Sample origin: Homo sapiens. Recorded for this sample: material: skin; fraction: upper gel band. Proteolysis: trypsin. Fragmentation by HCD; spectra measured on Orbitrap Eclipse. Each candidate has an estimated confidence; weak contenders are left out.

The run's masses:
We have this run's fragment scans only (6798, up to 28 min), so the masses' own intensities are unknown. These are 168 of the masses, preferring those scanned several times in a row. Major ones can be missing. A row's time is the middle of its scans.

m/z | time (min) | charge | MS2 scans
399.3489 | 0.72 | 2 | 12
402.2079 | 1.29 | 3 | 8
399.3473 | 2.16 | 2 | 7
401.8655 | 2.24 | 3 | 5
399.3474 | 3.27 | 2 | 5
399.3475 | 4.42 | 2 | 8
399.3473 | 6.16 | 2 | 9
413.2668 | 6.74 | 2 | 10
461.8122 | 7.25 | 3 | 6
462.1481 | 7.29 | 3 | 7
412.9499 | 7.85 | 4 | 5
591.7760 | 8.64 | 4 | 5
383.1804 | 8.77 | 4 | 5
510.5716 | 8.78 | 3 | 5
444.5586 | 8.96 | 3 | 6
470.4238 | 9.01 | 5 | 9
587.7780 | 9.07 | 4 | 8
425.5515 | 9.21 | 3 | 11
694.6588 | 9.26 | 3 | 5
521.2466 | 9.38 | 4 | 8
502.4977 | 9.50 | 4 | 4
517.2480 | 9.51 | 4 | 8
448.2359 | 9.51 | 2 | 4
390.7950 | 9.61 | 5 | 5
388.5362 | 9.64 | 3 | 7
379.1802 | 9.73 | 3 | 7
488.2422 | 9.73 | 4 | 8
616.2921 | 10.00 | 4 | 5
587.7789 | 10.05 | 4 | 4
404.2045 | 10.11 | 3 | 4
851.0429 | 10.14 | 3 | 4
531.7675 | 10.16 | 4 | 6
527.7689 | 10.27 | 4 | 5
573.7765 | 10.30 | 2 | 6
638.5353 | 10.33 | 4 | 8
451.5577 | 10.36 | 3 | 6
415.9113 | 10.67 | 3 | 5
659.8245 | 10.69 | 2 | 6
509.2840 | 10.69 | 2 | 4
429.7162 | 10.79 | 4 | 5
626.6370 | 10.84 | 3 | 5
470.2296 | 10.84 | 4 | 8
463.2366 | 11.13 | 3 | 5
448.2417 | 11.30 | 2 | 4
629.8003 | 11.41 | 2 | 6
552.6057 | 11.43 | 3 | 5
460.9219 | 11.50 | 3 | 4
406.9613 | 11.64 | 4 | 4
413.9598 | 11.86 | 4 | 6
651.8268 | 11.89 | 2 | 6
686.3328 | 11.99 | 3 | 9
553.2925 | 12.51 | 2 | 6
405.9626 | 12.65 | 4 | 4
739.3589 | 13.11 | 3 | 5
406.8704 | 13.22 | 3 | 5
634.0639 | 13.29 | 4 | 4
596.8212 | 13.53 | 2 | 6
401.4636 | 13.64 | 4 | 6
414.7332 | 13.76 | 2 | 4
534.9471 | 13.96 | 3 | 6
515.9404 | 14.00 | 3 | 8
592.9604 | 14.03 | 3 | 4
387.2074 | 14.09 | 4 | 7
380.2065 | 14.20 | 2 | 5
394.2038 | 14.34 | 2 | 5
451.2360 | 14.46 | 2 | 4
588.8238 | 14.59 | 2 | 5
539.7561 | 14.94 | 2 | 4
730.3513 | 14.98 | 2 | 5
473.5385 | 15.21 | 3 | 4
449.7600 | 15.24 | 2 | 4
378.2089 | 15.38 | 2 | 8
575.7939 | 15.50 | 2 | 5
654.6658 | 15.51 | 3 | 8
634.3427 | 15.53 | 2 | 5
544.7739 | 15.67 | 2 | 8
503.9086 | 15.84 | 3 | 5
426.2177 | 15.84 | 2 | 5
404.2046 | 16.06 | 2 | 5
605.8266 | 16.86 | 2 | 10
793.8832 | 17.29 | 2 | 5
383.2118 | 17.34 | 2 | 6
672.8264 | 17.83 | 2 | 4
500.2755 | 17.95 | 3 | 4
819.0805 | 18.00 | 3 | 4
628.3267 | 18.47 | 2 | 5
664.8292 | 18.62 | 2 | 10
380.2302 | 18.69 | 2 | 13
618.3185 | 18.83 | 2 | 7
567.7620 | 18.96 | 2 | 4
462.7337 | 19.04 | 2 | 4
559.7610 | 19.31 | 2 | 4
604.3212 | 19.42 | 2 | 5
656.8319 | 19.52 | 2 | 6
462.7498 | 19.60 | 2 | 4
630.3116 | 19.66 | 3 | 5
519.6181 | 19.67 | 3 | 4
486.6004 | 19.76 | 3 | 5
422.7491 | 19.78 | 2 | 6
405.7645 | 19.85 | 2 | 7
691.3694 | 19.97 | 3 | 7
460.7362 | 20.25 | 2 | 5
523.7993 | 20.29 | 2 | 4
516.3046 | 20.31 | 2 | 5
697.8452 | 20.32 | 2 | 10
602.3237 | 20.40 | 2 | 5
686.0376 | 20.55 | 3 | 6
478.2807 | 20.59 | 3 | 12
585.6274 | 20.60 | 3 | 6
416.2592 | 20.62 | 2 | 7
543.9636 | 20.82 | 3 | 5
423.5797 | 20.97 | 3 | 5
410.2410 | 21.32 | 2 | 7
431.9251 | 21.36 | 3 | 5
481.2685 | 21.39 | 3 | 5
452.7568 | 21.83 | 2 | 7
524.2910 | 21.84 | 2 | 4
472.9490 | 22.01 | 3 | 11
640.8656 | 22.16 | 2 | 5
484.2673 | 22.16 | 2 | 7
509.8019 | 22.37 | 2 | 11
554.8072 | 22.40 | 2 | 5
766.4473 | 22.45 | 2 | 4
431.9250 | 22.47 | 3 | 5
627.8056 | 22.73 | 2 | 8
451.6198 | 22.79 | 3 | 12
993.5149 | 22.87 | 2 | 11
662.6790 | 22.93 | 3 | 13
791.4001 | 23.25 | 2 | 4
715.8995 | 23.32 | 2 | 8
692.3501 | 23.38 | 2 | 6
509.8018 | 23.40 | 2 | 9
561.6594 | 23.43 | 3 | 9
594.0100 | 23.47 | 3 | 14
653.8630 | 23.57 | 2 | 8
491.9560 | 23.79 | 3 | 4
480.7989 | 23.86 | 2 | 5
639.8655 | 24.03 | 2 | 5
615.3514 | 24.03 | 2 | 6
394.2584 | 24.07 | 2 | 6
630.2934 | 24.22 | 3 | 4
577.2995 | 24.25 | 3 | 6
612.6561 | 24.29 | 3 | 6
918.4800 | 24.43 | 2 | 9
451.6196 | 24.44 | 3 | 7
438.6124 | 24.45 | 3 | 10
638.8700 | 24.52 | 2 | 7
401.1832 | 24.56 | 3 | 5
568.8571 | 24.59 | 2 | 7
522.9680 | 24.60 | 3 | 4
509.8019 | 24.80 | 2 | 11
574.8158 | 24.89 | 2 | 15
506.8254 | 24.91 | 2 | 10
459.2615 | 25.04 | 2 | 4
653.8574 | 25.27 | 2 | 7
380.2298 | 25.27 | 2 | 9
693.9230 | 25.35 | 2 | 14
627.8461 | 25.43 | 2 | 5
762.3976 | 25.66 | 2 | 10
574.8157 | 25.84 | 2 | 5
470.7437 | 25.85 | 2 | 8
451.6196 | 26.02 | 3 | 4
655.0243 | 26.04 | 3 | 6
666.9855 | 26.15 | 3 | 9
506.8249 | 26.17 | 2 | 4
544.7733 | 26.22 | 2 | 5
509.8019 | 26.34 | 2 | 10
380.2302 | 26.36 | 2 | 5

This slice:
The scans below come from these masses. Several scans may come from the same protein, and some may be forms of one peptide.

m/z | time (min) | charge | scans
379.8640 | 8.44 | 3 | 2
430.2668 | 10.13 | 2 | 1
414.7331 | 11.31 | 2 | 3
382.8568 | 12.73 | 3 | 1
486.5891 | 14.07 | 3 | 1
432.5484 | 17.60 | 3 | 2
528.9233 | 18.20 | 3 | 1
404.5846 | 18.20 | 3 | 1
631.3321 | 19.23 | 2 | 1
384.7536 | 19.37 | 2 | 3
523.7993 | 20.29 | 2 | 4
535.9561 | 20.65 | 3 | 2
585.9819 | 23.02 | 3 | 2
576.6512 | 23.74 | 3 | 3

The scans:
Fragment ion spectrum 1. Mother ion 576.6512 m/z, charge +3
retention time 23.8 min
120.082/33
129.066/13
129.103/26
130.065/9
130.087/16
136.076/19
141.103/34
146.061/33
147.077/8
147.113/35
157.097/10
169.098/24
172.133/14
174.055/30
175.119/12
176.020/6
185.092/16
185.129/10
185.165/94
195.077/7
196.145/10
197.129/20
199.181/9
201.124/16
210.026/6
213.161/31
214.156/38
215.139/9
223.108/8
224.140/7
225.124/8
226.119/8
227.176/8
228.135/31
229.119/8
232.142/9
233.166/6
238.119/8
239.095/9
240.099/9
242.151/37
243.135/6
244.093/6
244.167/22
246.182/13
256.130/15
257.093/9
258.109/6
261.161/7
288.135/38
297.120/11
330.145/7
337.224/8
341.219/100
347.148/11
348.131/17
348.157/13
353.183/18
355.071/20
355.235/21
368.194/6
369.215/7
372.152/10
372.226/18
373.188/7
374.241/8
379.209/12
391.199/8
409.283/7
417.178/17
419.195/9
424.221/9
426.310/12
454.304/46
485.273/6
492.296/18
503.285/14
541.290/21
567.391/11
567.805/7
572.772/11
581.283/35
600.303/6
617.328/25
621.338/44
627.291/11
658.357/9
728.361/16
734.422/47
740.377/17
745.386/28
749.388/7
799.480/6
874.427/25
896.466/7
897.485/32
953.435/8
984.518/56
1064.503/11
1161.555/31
Peptide: IVQILPW[Trp->Kynurenin]EQNEQVK
Probability: 90%
Source protein: Apolipoprotein B-100 (APOB, P04114)
Identified fragments:
341.219	b3
185.165	a2
454.304	b4
581.283	y9(2+)
147.113	y1
213.161	b2
1161.555	y9
745.386	y6
129.103	y1-H2O
617.328	y5
874.427	y7
355.235	internal-QIL
417.178	internal-PW[Trp->Kynurenin]E
130.087	y1-NH3
728.361	y6-NH3
503.285	y4
246.182	y2
426.310	a4
1064.503	y8
572.772	y9-NH3(2+)
567.391	b5
372.152	internal-EQN
374.241	y3
749.388	y12-H2O(2+)
485.273	y4-H2O
600.303	y5-NH3

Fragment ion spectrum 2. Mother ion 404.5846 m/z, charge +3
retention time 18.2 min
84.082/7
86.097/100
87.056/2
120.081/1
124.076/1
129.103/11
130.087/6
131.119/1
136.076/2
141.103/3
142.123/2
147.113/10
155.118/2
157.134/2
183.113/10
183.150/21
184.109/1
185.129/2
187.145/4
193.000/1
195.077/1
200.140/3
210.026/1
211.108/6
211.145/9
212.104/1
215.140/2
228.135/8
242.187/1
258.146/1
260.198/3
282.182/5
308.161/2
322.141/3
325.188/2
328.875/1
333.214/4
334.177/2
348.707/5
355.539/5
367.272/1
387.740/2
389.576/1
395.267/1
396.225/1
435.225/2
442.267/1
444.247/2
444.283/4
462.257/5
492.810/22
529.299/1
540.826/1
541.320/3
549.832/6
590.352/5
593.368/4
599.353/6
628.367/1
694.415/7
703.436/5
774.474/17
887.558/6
Peptide: INPLALKESVK
Probability: 99%
Source protein: Apolipoprotein B-100 (APOB, P04114)
Identified fragments:
86.097	immonium L/I
492.810	y9(2+)
183.150	internal-PL-CO
774.474	y7
129.103	y1-H2O
147.113	y1
211.145	internal-PL
228.135	b2
84.082	immonium K-NH3
887.558	y8
130.087	y1-NH3
549.832	y10(2+)
211.108	b2-NH3
282.182	internal-PLA
590.352	y5
462.257	y4
703.436	y6
444.283	y8(2+)
333.214	y3
200.140	a2
541.320	y10-NH3(2+)
325.188	b3
308.161	b3-NH3
157.134	internal-LA-CO
444.247	y4-H2O
387.740	y7(2+)
87.056	immonium N
185.129	internal-LA
212.104	internal-NP
184.109	internal-NP-CO
242.187	internal-LK
395.267	internal-PLAL
328.875	y9(3+)
258.146	internal-KE
540.826	y10-H2O(2+)
396.225	internal-NPLA
442.267	internal-ALKE

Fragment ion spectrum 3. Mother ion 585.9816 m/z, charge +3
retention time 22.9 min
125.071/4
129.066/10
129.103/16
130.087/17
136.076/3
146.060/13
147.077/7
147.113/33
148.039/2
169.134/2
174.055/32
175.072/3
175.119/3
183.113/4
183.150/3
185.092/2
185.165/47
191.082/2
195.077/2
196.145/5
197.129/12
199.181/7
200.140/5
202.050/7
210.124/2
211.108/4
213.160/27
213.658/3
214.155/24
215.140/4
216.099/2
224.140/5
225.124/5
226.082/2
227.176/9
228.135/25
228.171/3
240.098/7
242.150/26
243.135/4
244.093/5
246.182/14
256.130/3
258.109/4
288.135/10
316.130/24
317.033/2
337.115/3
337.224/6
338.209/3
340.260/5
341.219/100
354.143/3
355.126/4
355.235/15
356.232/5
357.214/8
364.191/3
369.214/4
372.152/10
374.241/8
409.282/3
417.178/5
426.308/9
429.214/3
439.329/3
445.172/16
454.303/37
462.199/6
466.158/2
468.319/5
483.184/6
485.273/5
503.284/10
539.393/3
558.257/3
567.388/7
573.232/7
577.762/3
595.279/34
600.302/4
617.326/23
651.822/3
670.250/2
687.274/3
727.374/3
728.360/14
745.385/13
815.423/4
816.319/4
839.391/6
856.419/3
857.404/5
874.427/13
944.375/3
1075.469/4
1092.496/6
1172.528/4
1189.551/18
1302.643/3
Relative to scan 1, this peptide measures about 27.99 Da heavier. Recurring here: that scan's b5, y1, y2, y3, y4, y5, y6 and y7. Moved by the same mass, divided by the ion's charge: that scan's y8 to 1092.496, y9 to 1189.551, y9(2+) to 595.279.
Peptide: IVQILPW[Dioxidation]EQNEQVK
Probability: 90%
Source protein: Apolipoprotein B-100 (APOB, P04114)
Identified fragments:
341.219	b3
185.165	a2
454.303	b4
595.279	y9(2+)
147.113	y1
213.160	b2
242.150	internal-QI
228.135	internal-VQ
316.130	internal-PW[Dioxidation]
214.155	internal-QI-CO
617.326	y5
1189.551	y9
130.087	y1-NH3
445.172	internal-PW[Dioxidation]E
129.103	y1-H2O
355.235	internal-QIL
246.182	y2
728.360	y6-NH3
745.385	y6
874.427	y7
372.152	internal-EQN
503.284	y4
288.135	internal-PW[Dioxidation]-CO
227.176	internal-IL
426.308	a4
374.241	y3
357.214	y3-NH3
573.232	internal-PW[Dioxidation]EQ
567.388	b5
199.181	internal-IL-CO
240.098	internal-EQ-H2O
1092.496	y8
857.404	y7-NH3
485.273	y4-H2O
244.093	internal-NE
356.232	y3-H2O
200.140	internal-VQ-CO
258.109	internal-EQ
1172.528	y9-NH3
600.302	y5-NH3
1075.469	y8-NH3
816.319	internal-PW[Dioxidation]EQNE
856.419	y7-H2O
687.274	internal-PW[Dioxidation]EQN
429.214	internal-LPW[Dioxidation]
228.171	y2-H2O
354.143	internal-EQN-H2O
1302.643	y10
651.822	y10(2+)
727.374	y6-H2O
539.393	a5
558.257	internal-LPW[Dioxidation]E
364.191	y6-H2O(2+)
226.082	internal-NE-H2O
216.099	internal-NE-CO

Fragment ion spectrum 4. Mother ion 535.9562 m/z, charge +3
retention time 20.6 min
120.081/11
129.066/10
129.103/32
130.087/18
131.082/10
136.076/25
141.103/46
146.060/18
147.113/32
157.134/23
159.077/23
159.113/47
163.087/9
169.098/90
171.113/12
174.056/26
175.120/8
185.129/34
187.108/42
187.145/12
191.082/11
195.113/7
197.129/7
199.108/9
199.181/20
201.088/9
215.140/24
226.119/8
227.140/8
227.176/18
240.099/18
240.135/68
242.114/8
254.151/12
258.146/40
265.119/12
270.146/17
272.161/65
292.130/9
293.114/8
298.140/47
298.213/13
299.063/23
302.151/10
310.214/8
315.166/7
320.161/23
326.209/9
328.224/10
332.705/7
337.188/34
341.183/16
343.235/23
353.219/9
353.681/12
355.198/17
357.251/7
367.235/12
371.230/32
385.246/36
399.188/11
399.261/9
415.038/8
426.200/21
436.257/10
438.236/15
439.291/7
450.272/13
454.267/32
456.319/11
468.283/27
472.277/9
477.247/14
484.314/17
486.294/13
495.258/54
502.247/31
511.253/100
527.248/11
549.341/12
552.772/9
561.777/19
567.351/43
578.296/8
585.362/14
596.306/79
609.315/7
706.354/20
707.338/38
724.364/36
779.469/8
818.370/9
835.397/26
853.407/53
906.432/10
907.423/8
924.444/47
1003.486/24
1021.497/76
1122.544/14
Peptide: VSALLTPAEQTGTW[Trp->Kynurenin]K
Probability: 90%
Source protein: Apolipoprotein B-100 (APOB, P04114)
Identified fragments:
511.253	y9(2+)
169.098	y2(2+)
596.306	y5
1021.497	y9
240.135	b3-H2O
272.161	internal-SAL
495.258	y4
853.407	y7
159.113	a2
924.444	y8
298.140	internal-PAE
567.351	b6-H2O
187.108	b2
258.146	b3
707.338	y6-NH3
724.364	y6
385.246	internal-SALL
185.129	internal-AL
337.188	y2
371.230	b4
129.103	y1-H2O
147.113	y1
502.247	y9-H2O(2+)
835.397	y7-H2O
215.140	internal-LT
1003.486	y9-H2O
157.134	internal-AL-CO
343.235	a4
320.161	y2-NH3
159.077	internal-SA
426.200	internal-PAEQ
706.354	y6-H2O
199.181	internal-LL-CO
561.777	y10(2+)
227.176	internal-LL
130.087	y1-NH3
270.146	internal-TPA
484.314	b5
438.236	y3
585.362	b6
1122.544	y10
477.247	y4-H2O
298.213	internal-ALL
171.113	internal-TP-CO
187.145	internal-LT-CO
254.151	internal-SAL-H2O
353.681	y6-H2O(2+)
399.188	internal-TPAE
456.319	a5
527.248	internal-PAEQT
328.224	internal-LLT
906.432	y8-H2O
131.082	internal-SA-CO
353.219	b4-H2O
201.088	internal-AE
399.261	internal-ALLT
199.108	internal-TP
552.772	y10-H2O(2+)
292.130	internal-TW[Trp->Kynurenin]
310.214	internal-LLT-H2O
578.296	y5-H2O
907.423	y8-NH3
609.315	y11-H2O(2+)
197.129	internal-LT-H2O

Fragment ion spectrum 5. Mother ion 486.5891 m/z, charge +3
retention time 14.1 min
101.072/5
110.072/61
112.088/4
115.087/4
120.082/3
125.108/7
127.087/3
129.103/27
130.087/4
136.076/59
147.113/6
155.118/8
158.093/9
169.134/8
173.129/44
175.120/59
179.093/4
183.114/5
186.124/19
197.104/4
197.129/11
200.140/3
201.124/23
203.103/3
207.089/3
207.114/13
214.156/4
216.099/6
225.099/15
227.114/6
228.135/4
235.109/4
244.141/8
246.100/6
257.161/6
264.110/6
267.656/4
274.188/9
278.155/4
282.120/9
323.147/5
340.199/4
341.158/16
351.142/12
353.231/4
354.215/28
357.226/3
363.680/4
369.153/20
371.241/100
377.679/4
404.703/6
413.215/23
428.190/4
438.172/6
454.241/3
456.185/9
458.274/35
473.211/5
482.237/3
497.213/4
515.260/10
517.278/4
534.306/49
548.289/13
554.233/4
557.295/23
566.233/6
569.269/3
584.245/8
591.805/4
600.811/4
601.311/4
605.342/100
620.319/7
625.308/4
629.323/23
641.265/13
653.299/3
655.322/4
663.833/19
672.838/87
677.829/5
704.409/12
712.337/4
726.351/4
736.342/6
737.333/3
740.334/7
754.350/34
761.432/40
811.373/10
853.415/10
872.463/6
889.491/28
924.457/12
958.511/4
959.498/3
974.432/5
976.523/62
Peptide: LSGSHSQGVAYPVR
Probability: 99%
Source protein: Basement membrane-specific heparan sulfate proteoglycan core protein (HSPG2, P98160)
Identified fragments:
371.241	y3
605.342	y5
672.838	y13(2+)
976.523	y9
110.072	immonium H
136.076	immonium Y
175.120	y1
534.306	y4
173.129	a2
761.432	y7
754.350	b8
354.215	y3-NH3
889.491	y8
557.295	y10(2+)
629.323	y12(2+)
201.124	b2
369.153	internal-SGSH
186.124	y3(2+)
663.833	y13-H2O(2+)
225.099	internal-SH
548.289	y10-H2O(2+)
207.114	internal-AY-CO
924.457	b10
704.409	y6
197.129	internal-PV
853.415	b9
158.093	y1-NH3
282.120	internal-GSH
274.188	y2
169.134	internal-PV-CO
620.319	y12-H2O(2+)
872.463	y8-NH3
264.110	internal-GSH-H2O
736.342	b8-H2O
216.099	internal-SQ
257.161	y2-NH3
101.072	immonium Q
183.114	b2-H2O
267.656	y4(2+)
958.511	y9-H2O
235.109	internal-AY
197.104	internal-SH-CO
601.311	y11(2+) M+1
353.231	y3-H2O
726.351	a8
591.805	y11-H2O(2+)
377.679	b8(2+)
517.278	y4-NH3
228.135	internal-GVA
600.811	y11(2+)
112.088	immonium R-NH3
959.498	y9-NH3
207.089	internal-SH-H2O
454.241	a5
569.269	b6
482.237	b5

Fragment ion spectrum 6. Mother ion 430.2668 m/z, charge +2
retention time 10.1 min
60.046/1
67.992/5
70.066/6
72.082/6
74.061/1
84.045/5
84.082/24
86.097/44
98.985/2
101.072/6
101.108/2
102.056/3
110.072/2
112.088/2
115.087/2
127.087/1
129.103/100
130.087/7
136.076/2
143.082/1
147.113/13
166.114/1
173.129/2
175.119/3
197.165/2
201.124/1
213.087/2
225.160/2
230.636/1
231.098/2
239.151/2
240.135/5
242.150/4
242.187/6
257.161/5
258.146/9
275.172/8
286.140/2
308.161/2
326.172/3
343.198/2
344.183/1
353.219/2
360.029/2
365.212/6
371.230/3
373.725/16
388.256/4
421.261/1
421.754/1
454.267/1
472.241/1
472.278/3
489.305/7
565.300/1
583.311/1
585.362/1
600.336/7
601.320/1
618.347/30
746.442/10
Peptide: LKETIQK
Probability: 99%
Source protein: Apolipoprotein B-100 (APOB, P04114) (or a close relative)
Identified fragments:
129.103	y1-H2O
86.097	immonium L/I
618.347	y5
84.082	immonium K-NH3
373.725	y6(2+)
147.113	y1
746.442	y6
258.146	y2-NH3
275.172	y2
489.305	y4
600.336	y5-H2O
130.087	y1-NH3
101.072	immonium Q
365.212	y6-NH3(2+)
242.187	b2
84.045	immonium E-H2O
257.161	y2-H2O
388.256	y3
242.150	internal-IQ
326.172	internal-ETI-H2O
371.230	b3
472.278	b4
102.056	immonium E
225.160	b2-NH3
213.087	internal-ET-H2O
353.219	b3-H2O
231.098	internal-ET
101.108	immonium K
343.198	internal-TIQ
601.320	y5-NH3
421.754	precursor-NH3(2+)
74.061	immonium T
585.362	b5
344.183	internal-ETI
472.241	internal-ETIQ
454.267	b4-H2O
421.261	precursor-H2O(2+)

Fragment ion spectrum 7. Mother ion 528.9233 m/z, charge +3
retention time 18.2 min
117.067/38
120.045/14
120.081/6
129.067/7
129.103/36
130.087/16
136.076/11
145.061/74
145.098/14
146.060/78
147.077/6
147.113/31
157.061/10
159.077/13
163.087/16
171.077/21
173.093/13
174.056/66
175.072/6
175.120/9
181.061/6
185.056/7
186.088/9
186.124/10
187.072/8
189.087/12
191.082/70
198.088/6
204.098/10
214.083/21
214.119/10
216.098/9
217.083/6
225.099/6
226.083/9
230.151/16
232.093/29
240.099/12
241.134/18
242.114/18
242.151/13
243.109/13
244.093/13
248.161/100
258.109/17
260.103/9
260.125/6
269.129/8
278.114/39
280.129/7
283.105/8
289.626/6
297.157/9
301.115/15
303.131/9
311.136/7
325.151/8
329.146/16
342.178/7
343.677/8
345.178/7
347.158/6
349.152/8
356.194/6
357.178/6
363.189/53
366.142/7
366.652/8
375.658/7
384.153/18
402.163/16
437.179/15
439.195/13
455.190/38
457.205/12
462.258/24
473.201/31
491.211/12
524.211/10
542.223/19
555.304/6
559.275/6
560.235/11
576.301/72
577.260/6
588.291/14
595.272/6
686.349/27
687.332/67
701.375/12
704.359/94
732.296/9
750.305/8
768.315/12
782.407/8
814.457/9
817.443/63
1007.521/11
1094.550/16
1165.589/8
Peptide: SGSSTASW[Trp->Kynurenin]IQNVDTK
Probability: 90%
Source protein: Apolipoprotein B-100 (APOB, P04114)
Identified fragments:
248.161	y2
704.359	y6
145.061	b2
576.301	y5
687.332	y6-NH3
817.443	y7
363.189	y3
278.114	internal-SW[Trp->Kynurenin]
117.067	a2
129.103	y1-H2O
147.113	y1
473.201	b6-H2O
232.093	b3
686.349	y6-H2O
462.258	y4
214.083	b3-H2O
171.077	internal-ST-H2O
242.114	internal-STA-H2O
329.146	internal-NVD
402.163	b5-H2O
130.087	y1-NH3
1094.550	y9
230.151	y2-H2O
301.115	b4-H2O
242.151	internal-IQ
159.077	internal-AS
173.093	y3-H2O(2+)
243.109	internal-QN
457.205	internal-QNVD
491.211	b6
768.315	b8
189.087	internal-ST
560.235	b7-H2O
1007.521	y8
214.119	internal-NV
157.061	internal-SS-H2O
204.098	a3
186.124	internal-NV-CO
260.103	internal-SW[Trp->Kynurenin]-H2O
750.305	b8-H2O
349.152	internal-ASW[Trp->Kynurenin]
1165.589	y10
343.677	y6-H2O(2+)
342.178	internal-QNV
345.178	y3-H2O
356.194	internal-IQN
217.083	internal-DT
260.125	internal-STA
147.077	internal-SS-CO
175.072	internal-SS
559.275	y5-NH3
347.158	internal-SSTA

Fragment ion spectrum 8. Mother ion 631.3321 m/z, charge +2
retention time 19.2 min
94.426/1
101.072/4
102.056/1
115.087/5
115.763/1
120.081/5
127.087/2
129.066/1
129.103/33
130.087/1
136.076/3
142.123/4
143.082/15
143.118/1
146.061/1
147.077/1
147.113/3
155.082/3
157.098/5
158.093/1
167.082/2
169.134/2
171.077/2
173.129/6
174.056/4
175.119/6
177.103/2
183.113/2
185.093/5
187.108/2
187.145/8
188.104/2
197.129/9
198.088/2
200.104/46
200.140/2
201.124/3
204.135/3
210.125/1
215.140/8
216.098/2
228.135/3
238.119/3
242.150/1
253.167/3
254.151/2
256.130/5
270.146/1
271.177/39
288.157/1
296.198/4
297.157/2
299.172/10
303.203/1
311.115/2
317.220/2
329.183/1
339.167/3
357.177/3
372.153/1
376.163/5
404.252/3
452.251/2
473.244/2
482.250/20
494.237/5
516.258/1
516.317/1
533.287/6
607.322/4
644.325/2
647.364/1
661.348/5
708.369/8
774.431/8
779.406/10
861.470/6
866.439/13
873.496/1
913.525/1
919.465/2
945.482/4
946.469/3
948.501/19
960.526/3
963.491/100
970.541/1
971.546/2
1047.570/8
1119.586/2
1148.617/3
Peptide: AAGVPSATITW[Dioxidation]R
Probability: 90%
Source protein: Basement membrane-specific heparan sulfate proteoglycan core protein (HSPG2, P98160)
Identified fragments:
963.491	y8
200.104	b3
271.177	a4
129.103	internal-GV-CO
482.250	y8(2+)
143.082	b2
866.439	y7
779.406	y6
299.172	b4
197.129	internal-VP
215.140	internal-TI
708.369	y5
187.145	internal-TI-CO
175.119	y1
115.087	a2
185.093	internal-PS
376.163	y2-NH3
494.237	y3
157.098	internal-GV
256.130	internal-PSA
101.072	internal-AG-CO
945.482	y8-H2O
607.322	y4
238.119	internal-PSA-H2O
946.469	y8-NH3
357.177	internal-PSAT
228.135	internal-AGV
169.134	internal-VP-CO
1119.586	y10
254.151	internal-GVP
167.082	internal-PS-H2O
473.244	y8-H2O(2+)
158.093	y1-NH3
129.066	internal-AG

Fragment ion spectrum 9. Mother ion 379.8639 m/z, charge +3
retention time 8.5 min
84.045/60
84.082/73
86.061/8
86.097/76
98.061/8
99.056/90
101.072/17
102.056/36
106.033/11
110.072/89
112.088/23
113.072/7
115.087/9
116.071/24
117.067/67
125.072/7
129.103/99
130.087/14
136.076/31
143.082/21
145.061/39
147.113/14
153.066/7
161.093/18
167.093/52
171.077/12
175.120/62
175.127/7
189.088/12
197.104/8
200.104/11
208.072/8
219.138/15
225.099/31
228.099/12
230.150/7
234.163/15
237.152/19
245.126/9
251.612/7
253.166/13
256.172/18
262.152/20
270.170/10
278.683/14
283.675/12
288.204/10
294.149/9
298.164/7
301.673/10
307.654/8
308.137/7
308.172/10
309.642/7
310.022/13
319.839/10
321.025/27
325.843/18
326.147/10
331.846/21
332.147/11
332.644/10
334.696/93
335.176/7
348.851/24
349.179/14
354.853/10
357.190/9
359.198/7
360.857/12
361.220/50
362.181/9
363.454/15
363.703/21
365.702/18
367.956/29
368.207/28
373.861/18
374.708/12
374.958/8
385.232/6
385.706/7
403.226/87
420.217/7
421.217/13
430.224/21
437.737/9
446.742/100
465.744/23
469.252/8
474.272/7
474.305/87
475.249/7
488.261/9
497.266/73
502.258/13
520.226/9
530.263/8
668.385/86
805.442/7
Peptide: GSTSHH[Carbamidomethyl]LVSR
Probability: 90%
Source protein: Apolipoprotein B-100 (APOB, P04114)
Identified fragments:
446.742	y7(2+)
334.696	y5(2+)
110.072	immonium H
474.305	y4
403.226	y6(2+)
668.385	y5
86.097	immonium L/I
497.266	y8(2+)
117.067	a2
175.120	y1
361.220	y3
145.061	b2
225.099	internal-SH
112.088	immonium R-NH3
331.846	y8(3+)
262.152	y2
161.093	internal-ST-CO
373.861	precursor-H2O(3+)
360.857	y9(3+)
189.088	internal-ST
171.077	internal-ST-H2O
228.099	b3-H2O
332.147	internal-HH[Carbamidomethyl]
308.172	internal-H[Carbamidomethyl]L
326.147	internal-TSH
332.644	b6(2+)
245.126	y2-NH3
488.261	y8-H2O(2+)
437.737	y7-H2O(2+)
520.226	internal-TSHH[Carbamidomethyl]
197.104	internal-SH-CO
308.137	internal-TSH-H2O
805.442	y6
298.164	y7(3+)

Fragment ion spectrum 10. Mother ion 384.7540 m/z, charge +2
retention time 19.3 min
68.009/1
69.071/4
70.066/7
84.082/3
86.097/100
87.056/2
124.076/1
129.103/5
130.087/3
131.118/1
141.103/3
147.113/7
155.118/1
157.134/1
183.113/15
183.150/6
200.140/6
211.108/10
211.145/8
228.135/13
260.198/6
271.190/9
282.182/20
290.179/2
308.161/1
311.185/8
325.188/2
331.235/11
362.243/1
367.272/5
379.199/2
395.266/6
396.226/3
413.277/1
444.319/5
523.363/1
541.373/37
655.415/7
Compared with scan 2, this peptide measures about 443.24 Da lighter. Shared peaks include scan 2's b2, b3 and y1. Shifted by that mass, divided by the ion's charge: that scan's y6 to 260.198 (y2 here), y7 to 331.235 (y3 here), y8 to 444.319 (y4 here), y9(2+) to 271.190 (y5(2+) here).
Peptide: INPLALK
Probability: 99%
Source protein: Apolipoprotein B-100 (APOB, P04114)
Identified fragments:
86.097	immonium L/I
541.373	y5
282.182	internal-PLA
228.135	b2
331.235	y3
211.108	b2-NH3
271.190	y5(2+)
211.145	internal-PL
70.066	immonium P
655.415	y6
147.113	y1
200.140	a2
260.198	y2
183.150	internal-PL-CO
395.266	internal-PLAL
129.103	y1-H2O
444.319	y4
84.082	immonium K-NH3
396.226	internal-NPLA
130.087	y1-NH3
87.056	immonium N
325.188	b3
308.161	b3-NH3

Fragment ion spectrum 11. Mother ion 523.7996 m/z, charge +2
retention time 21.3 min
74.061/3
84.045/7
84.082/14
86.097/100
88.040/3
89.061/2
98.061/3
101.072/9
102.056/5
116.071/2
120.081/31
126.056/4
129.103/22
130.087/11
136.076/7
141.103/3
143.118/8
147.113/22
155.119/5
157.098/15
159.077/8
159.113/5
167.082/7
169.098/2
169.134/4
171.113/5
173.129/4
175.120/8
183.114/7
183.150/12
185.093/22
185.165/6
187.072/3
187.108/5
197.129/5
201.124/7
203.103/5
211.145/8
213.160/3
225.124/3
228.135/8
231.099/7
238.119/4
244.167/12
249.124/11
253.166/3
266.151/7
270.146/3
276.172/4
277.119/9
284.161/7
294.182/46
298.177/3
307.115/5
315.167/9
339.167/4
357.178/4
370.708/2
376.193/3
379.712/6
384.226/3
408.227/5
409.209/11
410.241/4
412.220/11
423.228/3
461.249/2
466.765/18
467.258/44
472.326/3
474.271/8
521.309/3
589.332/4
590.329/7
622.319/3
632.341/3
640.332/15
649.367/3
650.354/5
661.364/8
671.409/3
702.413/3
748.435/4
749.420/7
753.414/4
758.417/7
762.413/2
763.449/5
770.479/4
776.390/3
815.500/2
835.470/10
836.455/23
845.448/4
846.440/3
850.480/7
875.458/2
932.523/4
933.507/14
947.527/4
Peptide: IPSVQIN[Deamidated]FK
Probability: 65%
Next best: IPSVQ[Deamidated]INFK (35%)
Source protein: Apolipoprotein B-100 (APOB, P04114)
Identified fragments (first sequence):
86.097	immonium L/I
294.182	y2
467.258	y8(2+)
120.081	immonium F
836.455	y7
129.103	y1-H2O
185.093	internal-PS
147.113	y1
157.098	internal-PS-CO
640.332	internal-PSVQIN[Deamidated]
933.507	y8
84.082	immonium K-NH3
183.150	a2
130.087	y1-NH3
409.209	y3
412.220	internal-PSVQ
101.072	immonium Q
315.167	internal-SVQ
228.135	internal-VQ
211.145	b2
749.420	y6
167.082	internal-PS-H2O
284.161	internal-PSV
84.045	immonium Q-NH3
266.151	internal-PSV-H2O
187.108	internal-SV
650.354	y5
159.113	internal-SV-CO
357.178	internal-QIN[Deamidated]
753.414	b7
276.172	y2-H2O
298.177	b3
169.098	internal-SV-H2O

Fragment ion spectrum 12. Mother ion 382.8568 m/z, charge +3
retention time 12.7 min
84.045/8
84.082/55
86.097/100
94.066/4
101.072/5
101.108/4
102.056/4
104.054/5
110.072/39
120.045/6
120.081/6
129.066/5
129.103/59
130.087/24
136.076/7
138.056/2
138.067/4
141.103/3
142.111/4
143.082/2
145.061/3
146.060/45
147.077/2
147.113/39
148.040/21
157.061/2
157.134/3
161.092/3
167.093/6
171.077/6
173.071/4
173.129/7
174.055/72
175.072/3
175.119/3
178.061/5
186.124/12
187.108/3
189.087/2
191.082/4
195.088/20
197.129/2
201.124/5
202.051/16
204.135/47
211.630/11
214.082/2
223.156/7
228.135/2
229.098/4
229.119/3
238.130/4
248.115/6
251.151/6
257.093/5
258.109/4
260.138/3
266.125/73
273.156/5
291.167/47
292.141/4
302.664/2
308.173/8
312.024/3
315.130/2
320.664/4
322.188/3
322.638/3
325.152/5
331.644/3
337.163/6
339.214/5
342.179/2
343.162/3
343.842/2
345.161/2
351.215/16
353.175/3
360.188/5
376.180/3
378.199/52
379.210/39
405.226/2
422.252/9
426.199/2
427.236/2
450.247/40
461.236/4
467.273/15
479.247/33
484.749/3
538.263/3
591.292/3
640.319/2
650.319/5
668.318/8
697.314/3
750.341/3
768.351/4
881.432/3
Peptide: AGHIAW[Dioxidation]TSSGK
Probability: 90%
Source protein: Apolipoprotein B-100 (APOB, P04114)
Identified fragments:
86.097	immonium L/I
266.125	b3
129.103	y1-H2O
84.082	immonium K-NH3
378.199	y4
291.167	y3
204.135	y2
450.247	b5
379.210	b4
147.113	y1
110.072	immonium H
479.247	y5
130.087	y1-NH3
195.088	internal-GH
351.215	a4
186.124	y2-H2O
422.252	a5
668.318	b6
308.173	internal-GHI
223.156	internal-HI-CO
251.151	internal-HI
248.115	b3-H2O
171.077	internal-TS-H2O
167.093	internal-GH-CO
360.188	y4-H2O
129.066	b2
101.072	a2
273.156	y3-H2O
238.130	a3
101.108	immonium K
461.236	y5-H2O
768.351	y7
697.314	y6
161.092	internal-TS-CO
538.263	y10(2+)
145.061	internal-SG
750.341	y7-H2O
881.432	y8
175.072	internal-SS
187.108	y2-NH3
322.188	internal-HIA
376.180	b7-H2O(2+)
640.319	a6
189.087	internal-TS
157.061	internal-SS-H2O
147.077	internal-SS-CO

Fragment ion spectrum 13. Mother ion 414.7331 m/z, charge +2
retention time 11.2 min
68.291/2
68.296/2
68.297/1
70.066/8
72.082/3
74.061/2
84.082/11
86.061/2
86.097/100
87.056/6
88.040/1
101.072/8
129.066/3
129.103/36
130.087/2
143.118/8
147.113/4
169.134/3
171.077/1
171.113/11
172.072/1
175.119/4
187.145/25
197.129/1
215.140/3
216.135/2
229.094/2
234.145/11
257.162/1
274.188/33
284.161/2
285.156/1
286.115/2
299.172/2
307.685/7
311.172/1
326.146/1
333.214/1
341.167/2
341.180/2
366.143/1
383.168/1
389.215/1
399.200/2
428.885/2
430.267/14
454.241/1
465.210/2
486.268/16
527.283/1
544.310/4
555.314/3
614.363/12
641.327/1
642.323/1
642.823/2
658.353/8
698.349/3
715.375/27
Peptide: LGNNPVSK
Probability: 99%
Source protein: Apolipoprotein B-100 (APOB, P04114)
Identified fragments:
86.097	immonium L/I
129.103	y1-H2O
715.375	y7
430.267	y4
234.145	y2
84.082	immonium K-NH3
171.113	b2
658.353	y6
70.066	immonium P
143.118	a2
87.056	immonium N
147.113	y1
544.310	y5
72.082	immonium V
698.349	y7-NH3
169.134	internal-PV-CO
399.200	b4
229.094	internal-NN
130.087	y1-NH3
286.115	internal-GNN
216.135	y2-H2O
284.161	internal-PVS
285.156	b3
311.172	internal-NPV
172.072	internal-GN
197.129	internal-PV
383.168	internal-GNNP
527.283	y5-NH3
641.327	y6-NH3
257.162	a3
333.214	y3
326.146	internal-NNP

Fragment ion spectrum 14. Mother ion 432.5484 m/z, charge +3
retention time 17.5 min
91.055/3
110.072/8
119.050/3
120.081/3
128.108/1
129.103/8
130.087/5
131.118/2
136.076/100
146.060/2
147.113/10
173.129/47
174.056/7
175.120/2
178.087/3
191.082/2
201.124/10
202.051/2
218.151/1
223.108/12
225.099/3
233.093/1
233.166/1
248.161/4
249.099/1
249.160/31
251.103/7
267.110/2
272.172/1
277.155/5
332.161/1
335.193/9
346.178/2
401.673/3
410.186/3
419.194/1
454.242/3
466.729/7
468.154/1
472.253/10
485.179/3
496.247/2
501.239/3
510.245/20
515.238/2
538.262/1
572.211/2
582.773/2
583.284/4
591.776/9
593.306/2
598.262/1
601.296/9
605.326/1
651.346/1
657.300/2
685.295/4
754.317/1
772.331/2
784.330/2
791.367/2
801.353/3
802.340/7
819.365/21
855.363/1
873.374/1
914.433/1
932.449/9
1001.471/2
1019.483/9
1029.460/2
Peptide: IYSLW[Dioxidation]EHSTK
Probability: 90%
Source protein: Apolipoprotein B-100 (APOB, P04114)
Identified fragments:
136.076	immonium Y
173.129	internal-SL-CO
249.160	a2
819.365	y6
510.245	y8(2+)
223.108	internal-YS-CO
472.253	y4
147.113	y1
201.124	internal-SL
335.193	y3
591.776	y9(2+)
932.449	y7
1019.483	y8
601.296	y5
129.103	y1-H2O
110.072	immonium H
466.729	y7(2+)
251.103	internal-YS
802.340	y6-NH3
130.087	y1-NH3
277.155	b2
248.161	y2
583.284	y5-H2O
801.353	y6-H2O
501.239	y8-H2O(2+)
485.179	internal-W[Dioxidation]EH
401.673	y6-NH3(2+)
410.186	y6(2+)
225.099	internal-HS
454.242	y4-H2O
582.773	y9-H2O(2+)
346.178	b3-H2O
267.110	internal-EH
572.211	internal-W[Dioxidation]EHS
1001.471	y8-H2O
332.161	internal-LW[Dioxidation]
249.099	internal-EH-H2O
598.262	internal-LW[Dioxidation]EH
419.194	internal-SLW[Dioxidation]
233.093	internal-YS-H2O
914.433	y7-H2O

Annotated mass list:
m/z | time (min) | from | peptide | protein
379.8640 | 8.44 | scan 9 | GSTSHH[Carbamidomethyl]LVSR | APOB
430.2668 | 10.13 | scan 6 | LKETIQK | APOB (or a close relative)
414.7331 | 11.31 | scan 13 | LGNNPVSK | APOB
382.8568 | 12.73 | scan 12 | AGHIAW[Dioxidation]TSSGK | APOB
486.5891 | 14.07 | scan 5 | LSGSHSQGVAYPVR | HSPG2
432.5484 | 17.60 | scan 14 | IYSLW[Dioxidation]EHSTK | APOB
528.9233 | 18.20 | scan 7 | SGSSTASW[Trp->Kynurenin]IQNVDTK | APOB
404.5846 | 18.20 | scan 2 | INPLALKESVK | APOB
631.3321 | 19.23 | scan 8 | AAGVPSATITW[Dioxidation]R | HSPG2
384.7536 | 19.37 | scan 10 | INPLALK | APOB
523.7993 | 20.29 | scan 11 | IPSVQIN[Deamidated]FK (site uncertain) | APOB
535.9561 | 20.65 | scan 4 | VSALLTPAEQTGTW[Trp->Kynurenin]K | APOB
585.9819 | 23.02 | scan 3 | IVQILPW[Dioxidation]EQNEQVK | APOB
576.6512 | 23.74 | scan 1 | IVQILPW[Trp->Kynurenin]EQNEQVK | APOB

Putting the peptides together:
- Scans 1, 2, 3, 4, 6, 7, 9, 10, 11, 12, 13 and 14: 11 peptides of Apolipoprotein B-100 (APOB, P04114). These scans cover residues 577-590, 1443-1450, 1948-1957, 1968-1982, 2241-2255, 2370-2376, 2626-2634, 2819-2829, 2916-2926 and 3559-3568 of its 4563 residues. 1 of the peptides could also come from a close relative.
- Scans 5 and 8: 2 peptides of Basement membrane-specific heparan sulfate proteoglycan core protein (HSPG2, P98160). These scans cover residues 1979-1990 and 2524-2537 of its 4391 residues.